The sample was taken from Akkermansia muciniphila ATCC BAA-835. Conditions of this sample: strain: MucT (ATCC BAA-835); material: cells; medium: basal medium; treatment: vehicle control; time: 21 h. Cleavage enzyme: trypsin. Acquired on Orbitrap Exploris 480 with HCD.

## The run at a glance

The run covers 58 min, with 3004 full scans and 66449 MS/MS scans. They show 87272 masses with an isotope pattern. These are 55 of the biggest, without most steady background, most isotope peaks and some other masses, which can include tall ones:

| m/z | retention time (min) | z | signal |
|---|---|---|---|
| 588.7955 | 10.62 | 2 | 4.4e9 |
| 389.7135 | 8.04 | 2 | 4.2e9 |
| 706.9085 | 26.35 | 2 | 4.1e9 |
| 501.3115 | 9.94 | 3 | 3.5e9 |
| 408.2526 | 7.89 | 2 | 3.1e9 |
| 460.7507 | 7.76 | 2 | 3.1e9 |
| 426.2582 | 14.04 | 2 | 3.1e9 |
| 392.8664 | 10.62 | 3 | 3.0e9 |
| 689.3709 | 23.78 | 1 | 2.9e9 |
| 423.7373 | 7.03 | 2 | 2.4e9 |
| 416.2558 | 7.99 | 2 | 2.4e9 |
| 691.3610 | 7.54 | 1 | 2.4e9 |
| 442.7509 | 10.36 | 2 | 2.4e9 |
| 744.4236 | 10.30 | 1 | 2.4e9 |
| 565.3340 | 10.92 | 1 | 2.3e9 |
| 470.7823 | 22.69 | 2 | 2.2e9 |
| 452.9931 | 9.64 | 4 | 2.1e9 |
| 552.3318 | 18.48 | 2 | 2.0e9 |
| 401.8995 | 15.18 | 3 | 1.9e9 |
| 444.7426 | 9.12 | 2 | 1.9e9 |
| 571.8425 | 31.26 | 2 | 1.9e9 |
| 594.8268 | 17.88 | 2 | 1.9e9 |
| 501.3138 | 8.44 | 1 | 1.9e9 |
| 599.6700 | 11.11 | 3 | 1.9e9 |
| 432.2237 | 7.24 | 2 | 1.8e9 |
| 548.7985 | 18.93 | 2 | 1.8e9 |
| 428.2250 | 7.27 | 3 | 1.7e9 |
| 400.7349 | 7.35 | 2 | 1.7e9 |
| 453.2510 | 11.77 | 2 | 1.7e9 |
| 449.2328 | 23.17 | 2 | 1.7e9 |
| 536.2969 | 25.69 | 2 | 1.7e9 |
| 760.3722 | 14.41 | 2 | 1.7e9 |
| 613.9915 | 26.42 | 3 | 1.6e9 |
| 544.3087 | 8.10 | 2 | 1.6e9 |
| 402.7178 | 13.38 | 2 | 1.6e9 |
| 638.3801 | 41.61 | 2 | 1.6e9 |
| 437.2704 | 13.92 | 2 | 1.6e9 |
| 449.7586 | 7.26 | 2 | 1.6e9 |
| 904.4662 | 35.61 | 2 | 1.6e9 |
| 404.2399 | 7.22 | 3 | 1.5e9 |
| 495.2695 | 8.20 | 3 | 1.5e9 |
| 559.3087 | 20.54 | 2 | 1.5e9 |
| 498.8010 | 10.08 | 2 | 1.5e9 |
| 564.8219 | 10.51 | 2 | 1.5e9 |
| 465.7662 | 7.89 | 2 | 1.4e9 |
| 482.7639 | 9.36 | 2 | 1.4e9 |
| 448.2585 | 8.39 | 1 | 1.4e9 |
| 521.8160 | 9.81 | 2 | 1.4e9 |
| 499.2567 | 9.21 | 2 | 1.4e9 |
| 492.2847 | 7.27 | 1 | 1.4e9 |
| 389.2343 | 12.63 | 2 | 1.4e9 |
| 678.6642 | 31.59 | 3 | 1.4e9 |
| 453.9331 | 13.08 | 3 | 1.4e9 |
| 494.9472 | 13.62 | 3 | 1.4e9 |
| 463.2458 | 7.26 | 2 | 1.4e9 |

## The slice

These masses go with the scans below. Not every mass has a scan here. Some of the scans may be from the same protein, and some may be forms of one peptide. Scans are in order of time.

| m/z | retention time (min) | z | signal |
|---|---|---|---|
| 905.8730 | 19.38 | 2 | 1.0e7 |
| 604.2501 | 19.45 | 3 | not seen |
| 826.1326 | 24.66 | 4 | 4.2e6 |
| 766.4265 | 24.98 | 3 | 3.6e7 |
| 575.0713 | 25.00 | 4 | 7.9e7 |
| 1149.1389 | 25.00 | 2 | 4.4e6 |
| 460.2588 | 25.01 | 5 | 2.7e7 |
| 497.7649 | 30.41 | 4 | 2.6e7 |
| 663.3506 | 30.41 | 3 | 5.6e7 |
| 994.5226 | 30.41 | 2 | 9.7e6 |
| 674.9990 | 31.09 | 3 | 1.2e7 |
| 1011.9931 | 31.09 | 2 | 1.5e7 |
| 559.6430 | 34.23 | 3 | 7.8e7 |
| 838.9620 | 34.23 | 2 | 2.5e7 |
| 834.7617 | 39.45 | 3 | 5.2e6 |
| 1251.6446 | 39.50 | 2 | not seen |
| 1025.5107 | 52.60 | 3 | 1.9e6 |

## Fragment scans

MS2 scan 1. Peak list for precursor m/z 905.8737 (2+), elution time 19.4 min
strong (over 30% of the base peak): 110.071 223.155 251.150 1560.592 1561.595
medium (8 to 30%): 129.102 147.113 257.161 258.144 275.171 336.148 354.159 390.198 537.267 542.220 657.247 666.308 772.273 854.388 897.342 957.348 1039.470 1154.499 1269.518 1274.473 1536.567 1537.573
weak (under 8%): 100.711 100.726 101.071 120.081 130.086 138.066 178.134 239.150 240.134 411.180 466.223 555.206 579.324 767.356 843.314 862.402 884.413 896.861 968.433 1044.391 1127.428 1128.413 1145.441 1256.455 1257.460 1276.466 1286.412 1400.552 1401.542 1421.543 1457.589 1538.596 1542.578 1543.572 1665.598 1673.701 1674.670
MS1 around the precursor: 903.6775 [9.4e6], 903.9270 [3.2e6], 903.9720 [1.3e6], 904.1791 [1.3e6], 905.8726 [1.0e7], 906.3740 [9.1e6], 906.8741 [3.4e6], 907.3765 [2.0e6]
Best candidate: HICGMDDANSTEFDQK
Probability: 0.99
Source protein: CTP synthase (pyrG, B2ULX0)
Matched peaks: 223.155 a2, 251.150 b2, 110.071 immonium H, 1561.595 y14 13C, 1560.592 y14, 275.171 y2, 258.144 y2-NH3, 537.267 y4, 1537.573 b14 13C, 390.198 y3, 129.102 y1-H2O, 1536.567 b14, 257.161 y2-H2O, 1039.470 y9, 772.273 b7, 1274.473 b12, 336.148 b3-H2O, 1154.499 y10, 147.113 y1, 657.247 b6, 854.388 y7, 957.348 b9, 1269.518 y11, 542.220 b5, 666.308 y5, 354.159 b3, 843.314 b8, 968.433 y8, 1457.589 y13, 767.356 y6, 411.180 b4, 896.861 parent-H2O²⁺, 1044.391 b10, 120.081 immonium F, 1543.572 y14-NH3, 130.086 y1-NH3, 1421.543 b13, 1145.441 b11, 1257.460 b12-NH3, 1127.428 b11-H2O, 101.071 immonium Q, 1128.413 b11-NH3, 1400.552 y12, 1542.578 y14-H2O, 1256.455 b12-H2O

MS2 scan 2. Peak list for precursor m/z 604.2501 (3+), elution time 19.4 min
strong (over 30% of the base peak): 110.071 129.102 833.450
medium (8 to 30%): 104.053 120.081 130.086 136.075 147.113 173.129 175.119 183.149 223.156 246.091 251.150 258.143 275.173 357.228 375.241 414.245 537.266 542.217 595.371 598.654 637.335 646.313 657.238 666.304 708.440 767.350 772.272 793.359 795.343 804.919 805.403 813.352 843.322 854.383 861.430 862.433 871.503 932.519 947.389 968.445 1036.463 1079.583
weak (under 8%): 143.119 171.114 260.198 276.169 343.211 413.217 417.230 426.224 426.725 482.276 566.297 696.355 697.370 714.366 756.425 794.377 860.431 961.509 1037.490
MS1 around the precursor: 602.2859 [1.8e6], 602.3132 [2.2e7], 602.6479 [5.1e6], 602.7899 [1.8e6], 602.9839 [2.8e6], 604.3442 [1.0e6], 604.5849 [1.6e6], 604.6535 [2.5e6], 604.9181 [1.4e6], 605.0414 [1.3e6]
The same neutral mass as scan 1, in a different charge state and at about the same time. Shared peaks include scan 1's b8, y1, y2, y4, y5, y6, y7 and y8.
Best candidate: HICGMDDANSTEFDQK
Probability: 0.99
Source protein: CTP synthase (pyrG, B2ULX0)
Matched peaks: 129.102 y1-H2O, 110.071 immonium H, 772.272 b7, 147.113 y1, 854.383 y7, 120.081 immonium F, 537.266 y4, 666.304 y5, 767.350 y6, 251.150 b2, 258.143 y2-NH3, 104.053 immonium M, 223.156 a2, 843.322 b8, 542.217 b5, 657.238 b6, 130.086 y1-NH3, 968.445 y8, 275.173 y2

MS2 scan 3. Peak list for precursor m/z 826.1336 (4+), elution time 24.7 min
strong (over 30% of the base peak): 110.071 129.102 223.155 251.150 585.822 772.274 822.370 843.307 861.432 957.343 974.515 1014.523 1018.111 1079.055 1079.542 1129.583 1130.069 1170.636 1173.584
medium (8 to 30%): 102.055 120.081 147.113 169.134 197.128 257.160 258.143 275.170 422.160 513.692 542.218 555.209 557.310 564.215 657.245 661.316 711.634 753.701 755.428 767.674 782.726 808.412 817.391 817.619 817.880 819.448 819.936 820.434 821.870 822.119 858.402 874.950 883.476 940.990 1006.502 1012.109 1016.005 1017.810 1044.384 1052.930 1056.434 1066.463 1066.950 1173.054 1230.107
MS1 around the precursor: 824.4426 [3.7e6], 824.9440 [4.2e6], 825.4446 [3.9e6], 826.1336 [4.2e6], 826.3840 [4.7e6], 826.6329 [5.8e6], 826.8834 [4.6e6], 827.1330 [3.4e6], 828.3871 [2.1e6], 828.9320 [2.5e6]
Relative to scan 1, this peptide measures about 1490.77 Da heavier. The peaks in common include that scan's b2, b5, b6, b7, b8, b10, y1 and y2.
Best candidate: HICGMDDANSTEFDQKTTHPVISLQEEQK
Probability: 0.99
Source protein: CTP synthase (pyrG, B2ULX0)
Matched peaks: 223.155 a2, 251.150 b2, 110.071 immonium H, 974.515 y8, 1170.636 y10, 772.274 b7, 843.307 b8, 585.822 y10²⁺, 861.432 y7, 1014.523 y17²⁺, 129.102 y1-H2O, 822.370 parent-NH3⁴⁺ 13C2, 1079.055 y18²⁺, 822.119 parent-NH3⁴⁺ 13C, 169.134 internal-PV-CO, 197.128 internal-PV, 542.218 b5, 657.245 b6, 513.692 b10-H2O²⁺, 940.990 y16²⁺, 661.316 y5, 147.113 y1, 819.448 y14²⁺, 275.170 y2, 422.160 b8²⁺, 120.081 immonium F, 258.143 y2-NH3, 1230.107 y21²⁺, 102.055 immonium E, 1044.384 b10, 883.476 y15²⁺, 257.160 y2-H2O, 821.870 parent-NH3⁴⁺, 564.215 b11-H2O²⁺

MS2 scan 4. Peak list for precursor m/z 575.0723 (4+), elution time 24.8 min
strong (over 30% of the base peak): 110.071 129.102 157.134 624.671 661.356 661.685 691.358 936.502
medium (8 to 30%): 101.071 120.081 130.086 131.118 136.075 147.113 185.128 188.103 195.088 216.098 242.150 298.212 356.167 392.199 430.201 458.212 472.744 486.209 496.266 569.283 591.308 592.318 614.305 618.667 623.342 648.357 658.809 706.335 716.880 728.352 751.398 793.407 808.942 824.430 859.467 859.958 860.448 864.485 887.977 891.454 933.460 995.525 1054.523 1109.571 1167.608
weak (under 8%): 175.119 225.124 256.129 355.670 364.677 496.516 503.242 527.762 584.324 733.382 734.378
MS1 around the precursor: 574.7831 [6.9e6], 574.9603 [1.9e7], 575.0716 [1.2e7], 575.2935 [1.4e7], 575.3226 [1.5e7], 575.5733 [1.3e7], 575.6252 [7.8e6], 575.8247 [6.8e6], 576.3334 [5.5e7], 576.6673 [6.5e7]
Best candidate: ALIQPGTLAHKLYGKDSVTER
Probability: 0.99
Source protein: CTP synthase (pyrG, B2ULX0)
Matched peaks: 624.671 y17³⁺, 936.502 y17²⁺, 157.134 a2, 110.071 immonium H, 185.128 b2, 706.335 y6, 887.977 y16²⁺, 716.880 y12²⁺, 592.318 y16³⁺, 891.454 y8, 1054.523 y9, 591.308 y5, 859.467 y15²⁺, 808.942 y14²⁺, 101.071 immonium Q, 136.075 immonium Y, 648.357 y11²⁺, 298.212 b3, 1167.608 y10, 175.119 y1, 527.762 y9²⁺, 256.129 internal-PGT
Further peaks fit a co-eluting peptide: HGAGYKNMLQSEFIK/3 at m/z 574.96, with 147.113 y1, 195.088 b2, 486.209 b5, 614.305 b6, 623.342 y5, 728.352 b7, 751.398 y6, 864.485 y7, 995.525 y8, 1109.571 y9

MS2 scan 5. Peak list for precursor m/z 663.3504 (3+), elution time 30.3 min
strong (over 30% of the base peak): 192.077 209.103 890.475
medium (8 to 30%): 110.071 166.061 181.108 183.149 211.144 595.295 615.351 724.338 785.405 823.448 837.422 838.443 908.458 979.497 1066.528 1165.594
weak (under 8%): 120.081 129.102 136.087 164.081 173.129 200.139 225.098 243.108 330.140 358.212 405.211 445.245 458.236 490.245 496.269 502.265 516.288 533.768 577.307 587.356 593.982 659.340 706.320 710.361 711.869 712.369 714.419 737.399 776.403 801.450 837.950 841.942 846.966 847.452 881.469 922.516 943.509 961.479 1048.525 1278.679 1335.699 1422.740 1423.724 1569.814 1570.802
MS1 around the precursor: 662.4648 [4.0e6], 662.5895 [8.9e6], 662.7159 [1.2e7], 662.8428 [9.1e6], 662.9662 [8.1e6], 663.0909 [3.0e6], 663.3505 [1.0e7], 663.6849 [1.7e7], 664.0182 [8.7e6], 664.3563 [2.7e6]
Best candidate: AHPLFSGLVSAALEHKSHS
Probability: 0.99
Source protein: CTP synthase (pyrG, B2ULX0)
Matched peaks: 209.103 b2, 890.475 y17²⁺, 181.108 a2, 1066.528 y10, 785.405 y15²⁺, 211.144 internal-PL, 183.149 internal-PL-CO, 1165.594 y11, 110.071 immonium H, 595.295 y5, 823.448 b8, 615.351 internal-PLFSGL, 908.458 y8, 837.422 y7, 979.497 y9, 724.338 y6, 881.469 y17-H2O²⁺, 358.212 internal-PLF, 458.236 y4, 330.140 y3, 1422.740 y14, 710.361 b7, 502.265 internal-PLFSG, 243.108 y2, 1335.699 y13, 712.369 y14²⁺ 13C, 841.942 y16²⁺, 445.245 internal-PLFS, 120.081 immonium F, 593.982 y17³⁺, 711.869 y14²⁺, 533.768 y10²⁺, 225.098 y2-H2O, 496.269 b10-H2O²⁺, 961.479 y9-H2O, 1569.814 y15, 1278.679 y12, 922.516 b9, 1048.525 y10-H2O, 405.211 internal-LFSG, 706.320 y6-H2O, 776.403 y15-H2O²⁺

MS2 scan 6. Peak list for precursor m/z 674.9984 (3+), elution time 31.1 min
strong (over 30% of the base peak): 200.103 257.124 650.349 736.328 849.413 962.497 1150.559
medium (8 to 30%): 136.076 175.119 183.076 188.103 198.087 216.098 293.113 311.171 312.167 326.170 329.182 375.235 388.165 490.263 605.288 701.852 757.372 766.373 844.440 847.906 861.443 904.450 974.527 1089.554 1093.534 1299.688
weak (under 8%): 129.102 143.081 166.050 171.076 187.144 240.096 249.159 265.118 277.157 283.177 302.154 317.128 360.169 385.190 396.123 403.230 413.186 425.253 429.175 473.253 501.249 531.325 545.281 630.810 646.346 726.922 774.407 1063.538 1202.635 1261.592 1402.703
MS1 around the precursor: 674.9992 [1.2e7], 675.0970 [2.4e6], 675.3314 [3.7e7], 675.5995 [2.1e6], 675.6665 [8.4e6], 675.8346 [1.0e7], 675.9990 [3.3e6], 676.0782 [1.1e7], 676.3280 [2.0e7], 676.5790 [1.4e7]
Best candidate: NTIYECPLDLSQDKIDR
Probability: 0.99
Source protein: CTP synthase (pyrG, B2ULX0)
Matched peaks: 650.349 y11²⁺, 847.906 y14²⁺, 701.852 y12²⁺, 216.098 b2, 861.443 y7, 188.103 a2, 1299.688 y11, 198.087 b2-H2O, 1089.554 y9, 175.119 y1, 974.527 y8, 136.076 immonium Y, 766.373 y13²⁺, 311.171 b3-H2O, 326.170 internal-PLD, 904.450 y15²⁺, 329.182 b3, 531.325 y4, 1402.703 y12, 774.407 y6, 396.123 internal-YEC, 646.346 y5, 545.281 y9²⁺, 1202.635 y10, 403.230 y3

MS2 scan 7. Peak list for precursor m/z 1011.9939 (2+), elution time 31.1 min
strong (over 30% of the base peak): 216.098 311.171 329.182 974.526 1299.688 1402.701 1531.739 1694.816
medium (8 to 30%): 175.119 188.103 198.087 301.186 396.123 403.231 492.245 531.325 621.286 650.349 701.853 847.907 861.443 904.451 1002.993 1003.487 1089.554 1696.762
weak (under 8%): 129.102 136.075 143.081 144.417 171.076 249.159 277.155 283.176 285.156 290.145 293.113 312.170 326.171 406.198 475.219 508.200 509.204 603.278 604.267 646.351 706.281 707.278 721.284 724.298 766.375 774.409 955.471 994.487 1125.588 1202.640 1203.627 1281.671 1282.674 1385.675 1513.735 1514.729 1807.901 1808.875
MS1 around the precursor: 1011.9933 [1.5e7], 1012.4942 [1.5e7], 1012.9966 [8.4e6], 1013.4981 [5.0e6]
Same neutral mass as scan 6, at another charge and at about the same time. The peaks in common include scan 6's y10, y11, y11²⁺, y12, y12²⁺, y13²⁺, y14²⁺ and y15²⁺.
Best candidate: NTIYECPLDLSQDKIDR
Probability: 0.99
Source protein: CTP synthase (pyrG, B2ULX0)
Matched peaks: 1299.688 y11, 216.098 b2, 1402.701 y12, 329.182 b3, 311.171 b3-H2O, 974.526 y8, 1694.816 y14, 1531.739 y13, 847.907 y14²⁺, 861.443 y7, 198.087 b2-H2O, 531.325 y4, 650.349 y11²⁺, 1089.554 y9, 1003.487 parent-NH3²⁺, 701.853 y12²⁺, 175.119 y1, 492.245 b4, 188.103 a2, 904.451 y15²⁺, 301.186 a3, 396.123 internal-YEC, 1002.993 parent-H2O²⁺, 621.286 b5, 403.231 y3, 724.298 b6, 290.145 y2, 646.351 y5, 707.278 b6-NH3, 706.281 b6-H2O, 293.113 internal-YE, 1202.640 y10, 766.375 y13²⁺, 406.198 internal-IYE, 277.155 internal-IY, 774.409 y6, 603.278 b5-H2O, 604.267 b5-NH3, 136.075 immonium Y, 1514.729 y13-NH3, 1513.735 y13-H2O, 509.204 internal-IYEC, 326.171 internal-PLD, 249.159 internal-IY-CO, 1282.674 y11-NH3, 475.219 b4-NH3, 1281.671 y11-H2O, 1385.675 y12-NH3, 1807.901 y15

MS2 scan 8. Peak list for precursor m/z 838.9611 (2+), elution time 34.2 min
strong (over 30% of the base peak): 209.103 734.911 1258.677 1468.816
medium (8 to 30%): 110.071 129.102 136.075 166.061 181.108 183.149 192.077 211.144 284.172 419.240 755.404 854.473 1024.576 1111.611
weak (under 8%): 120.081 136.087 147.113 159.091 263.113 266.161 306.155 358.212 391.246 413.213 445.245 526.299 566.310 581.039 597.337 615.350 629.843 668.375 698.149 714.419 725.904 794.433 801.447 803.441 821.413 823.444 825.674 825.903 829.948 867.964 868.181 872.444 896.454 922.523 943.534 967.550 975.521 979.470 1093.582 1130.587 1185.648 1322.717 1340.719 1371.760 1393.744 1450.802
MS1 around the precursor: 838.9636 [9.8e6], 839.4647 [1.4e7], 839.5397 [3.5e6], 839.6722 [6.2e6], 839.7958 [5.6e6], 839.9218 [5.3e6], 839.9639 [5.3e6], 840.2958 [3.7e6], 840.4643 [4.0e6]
Compared with scan 5, this peptide measures about 311.12 Da lighter. Recurring here: scan 5's b2 and b8. Moved by the same mass: that scan's y4 to 147.113 (y1 here), y5 to 284.172 (y2 here), y6 to 413.213 (y3 here), y7 to 526.299 (y4 here), y8 to 597.337 (y5 here).
Best candidate: AHPLFSGLVSAALEHK
Probability: 0.99
Source protein: CTP synthase (pyrG, B2ULX0)
Matched peaks: 209.103 b2, 1468.816 y14, 734.911 y14²⁺, 1258.677 y12, 1111.611 y11, 181.108 a2, 755.404 y7, 129.102 y1-H2O, 1024.576 y10, 854.473 y8, 211.144 internal-PL, 183.149 internal-PL-CO, 110.071 immonium H, 284.172 y2, 419.240 b4, 1371.760 y13, 358.212 internal-PLF, 120.081 immonium F, 615.350 internal-PLFSGL, 1450.802 y14-H2O, 566.310 b5, 597.337 y5, 629.843 y12²⁺, 1393.744 b14, 725.904 y14-H2O²⁺, 668.375 y6, 803.441 y15²⁺, 413.213 y3, 794.433 y15-H2O²⁺, 967.550 y9, 823.444 b8, 306.155 b3, 526.299 y4, 829.948 parent-H2O²⁺, 147.113 y1, 445.245 internal-PLFS, 266.161 y2-H2O, 391.246 a4

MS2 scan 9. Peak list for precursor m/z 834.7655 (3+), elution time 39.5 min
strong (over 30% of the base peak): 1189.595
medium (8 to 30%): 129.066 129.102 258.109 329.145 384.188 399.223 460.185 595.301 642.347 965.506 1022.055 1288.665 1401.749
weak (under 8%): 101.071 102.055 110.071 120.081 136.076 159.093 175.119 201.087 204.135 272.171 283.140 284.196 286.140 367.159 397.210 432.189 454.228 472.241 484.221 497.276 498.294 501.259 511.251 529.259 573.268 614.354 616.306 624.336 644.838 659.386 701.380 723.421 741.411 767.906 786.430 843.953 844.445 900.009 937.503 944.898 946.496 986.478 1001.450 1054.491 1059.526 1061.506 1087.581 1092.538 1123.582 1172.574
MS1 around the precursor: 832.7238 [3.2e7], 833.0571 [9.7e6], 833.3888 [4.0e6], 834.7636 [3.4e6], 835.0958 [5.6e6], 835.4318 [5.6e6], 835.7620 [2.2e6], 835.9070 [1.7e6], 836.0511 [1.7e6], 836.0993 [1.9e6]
Best candidate: GAEAMIGSVDGILVPGGFGDRGIEGK
Probability: 0.90
Source protein: CTP synthase (pyrG, B2ULX0)
Matched peaks: 1189.595 y12, 595.301 y12²⁺, 965.506 y20²⁺, 329.145 b4, 460.185 b5, 258.109 b3, 129.102 y1-H2O, 1022.055 y21²⁺, 1288.665 y13, 129.066 b2, 1401.749 y14, 399.223 internal-DGIL, 101.071 a2, 120.081 immonium F, 786.430 y16²⁺, 201.087 internal-AE, 286.140 internal-DGI, 573.268 b6, 102.055 immonium E, 1172.574 y12-NH3, 659.386 y6, 1092.538 y11, 644.838 y13²⁺, 204.135 y2, 843.953 y17²⁺, 284.196 internal-GIL, 701.380 y14²⁺, 432.189 a5

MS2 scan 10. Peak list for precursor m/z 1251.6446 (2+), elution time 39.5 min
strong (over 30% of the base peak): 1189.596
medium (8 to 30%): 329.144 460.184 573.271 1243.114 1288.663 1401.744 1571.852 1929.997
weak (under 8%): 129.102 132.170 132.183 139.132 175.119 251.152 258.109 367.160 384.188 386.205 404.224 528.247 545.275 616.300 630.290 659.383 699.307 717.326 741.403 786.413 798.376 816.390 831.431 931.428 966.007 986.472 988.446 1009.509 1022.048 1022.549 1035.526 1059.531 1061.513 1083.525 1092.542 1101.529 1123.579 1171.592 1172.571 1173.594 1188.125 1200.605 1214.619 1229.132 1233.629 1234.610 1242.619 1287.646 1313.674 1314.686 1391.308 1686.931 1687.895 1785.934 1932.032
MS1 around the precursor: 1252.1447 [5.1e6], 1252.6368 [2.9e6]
Same neutral mass as scan 9, in a different charge state and at about the same time. Shared peaks include scan 9's b5, b6, y6, y11, y12, y13, y14 and y21²⁺.
Best candidate: GAEAMIGSVDGILVPGGFGDRGIEGK
Probability: 0.90
Source protein: CTP synthase (pyrG, B2ULX0)
Matched peaks: 1189.596 y12, 1401.744 y14, 460.184 b5, 1288.663 y13, 1571.852 y16, 329.144 b4, 1243.114 parent-NH3²⁺, 573.271 b6, 1929.997 y20, 798.376 b9-H2O, 659.383 y6, 1172.571 y12-NH3, 1214.619 b13, 1314.686 b14 13C, 1101.529 b12, 1242.619 parent-H2O²⁺, 1313.674 b14, 129.102 y1-H2O, 931.428 b10, 1092.542 y11, 630.290 b7, 1022.549 y21²⁺ 13C, 717.326 b8, 988.446 b11, 258.109 b3, 1035.526 y10, 1083.525 b12-H2O, 1171.592 y12-H2O, 816.390 b9, 831.431 y8, 545.275 a6, 699.307 b8-H2O, 1022.048 y21²⁺, 1785.934 y18

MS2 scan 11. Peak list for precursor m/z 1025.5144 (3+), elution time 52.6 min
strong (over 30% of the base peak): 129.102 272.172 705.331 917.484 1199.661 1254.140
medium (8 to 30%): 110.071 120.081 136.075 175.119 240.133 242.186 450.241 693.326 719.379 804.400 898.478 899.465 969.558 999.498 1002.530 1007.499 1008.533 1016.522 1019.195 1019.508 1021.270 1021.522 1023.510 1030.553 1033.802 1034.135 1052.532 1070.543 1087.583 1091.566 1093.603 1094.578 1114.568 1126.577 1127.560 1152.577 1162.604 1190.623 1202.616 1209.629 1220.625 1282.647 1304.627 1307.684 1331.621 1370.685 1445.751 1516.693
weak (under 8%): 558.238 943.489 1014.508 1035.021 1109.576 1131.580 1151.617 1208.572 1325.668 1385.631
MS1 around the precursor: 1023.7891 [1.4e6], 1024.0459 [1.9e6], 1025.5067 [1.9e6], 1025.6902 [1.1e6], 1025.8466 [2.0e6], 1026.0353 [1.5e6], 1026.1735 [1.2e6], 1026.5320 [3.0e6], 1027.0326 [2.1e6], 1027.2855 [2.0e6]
Best candidate: IDAEEIEEKGAEAMIGSVDGILVPGGFGDR
Probability: 0.90
Source protein: CTP synthase (pyrG, B2ULX0)
Matched peaks: 705.331 y7, 917.484 y9, 120.081 immonium F, 804.400 y8, 1202.616 y12, 1087.583 y11, 899.465 y9-H2O, 693.326 b13²⁺, 1370.685 y14-H2O, 175.119 y1, 1019.508 parent-H2O³⁺, 1516.693 b14, 1127.560 b22-NH3²⁺, 1282.647 b26-NH3²⁺, 1030.553 y10, 1445.751 y15, 1070.543 y11-NH3, 450.241 y9-H2O²⁺, 1385.631 b13, 558.238 b5

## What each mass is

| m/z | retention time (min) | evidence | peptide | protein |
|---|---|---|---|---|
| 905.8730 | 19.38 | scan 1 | HICGMDDANSTEFDQK | pyrG |
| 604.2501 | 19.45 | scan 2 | HICGMDDANSTEFDQK | pyrG |
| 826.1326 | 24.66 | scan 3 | HICGMDDANSTEFDQKTTHPVISLQEEQK | pyrG |
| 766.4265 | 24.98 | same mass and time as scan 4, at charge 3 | ALIQPGTLAHKLYGKDSVTER | pyrG |
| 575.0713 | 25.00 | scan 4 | ALIQPGTLAHKLYGKDSVTER | pyrG |
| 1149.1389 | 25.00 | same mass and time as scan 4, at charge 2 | ALIQPGTLAHKLYGKDSVTER | pyrG |
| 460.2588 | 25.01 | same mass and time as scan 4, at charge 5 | ALIQPGTLAHKLYGKDSVTER | pyrG |
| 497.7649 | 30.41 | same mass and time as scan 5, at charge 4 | AHPLFSGLVSAALEHKSHS | pyrG |
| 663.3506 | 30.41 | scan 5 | AHPLFSGLVSAALEHKSHS | pyrG |
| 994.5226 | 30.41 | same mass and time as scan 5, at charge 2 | AHPLFSGLVSAALEHKSHS | pyrG |
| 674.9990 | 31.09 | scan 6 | NTIYECPLDLSQDKIDR | pyrG |
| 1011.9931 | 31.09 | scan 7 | NTIYECPLDLSQDKIDR | pyrG |
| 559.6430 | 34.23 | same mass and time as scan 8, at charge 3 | AHPLFSGLVSAALEHK | pyrG |
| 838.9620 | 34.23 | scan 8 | AHPLFSGLVSAALEHK | pyrG |
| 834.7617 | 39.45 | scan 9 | GAEAMIGSVDGILVPGGFGDRGIEGK | pyrG |
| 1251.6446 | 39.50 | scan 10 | GAEAMIGSVDGILVPGGFGDRGIEGK | pyrG |
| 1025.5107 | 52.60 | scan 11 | IDAEEIEEKGAEAMIGSVDGILVPGGFGDR | pyrG |

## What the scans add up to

- Scans 1, 2, 3, 4, 5, 6, 7, 8, 9, 10 and 11: 8 peptides of CTP synthase (pyrG, B2ULX0). These scans cover residues 243-259, 329-363, 394-422, 438-458 and 517-535 of its 535 residues.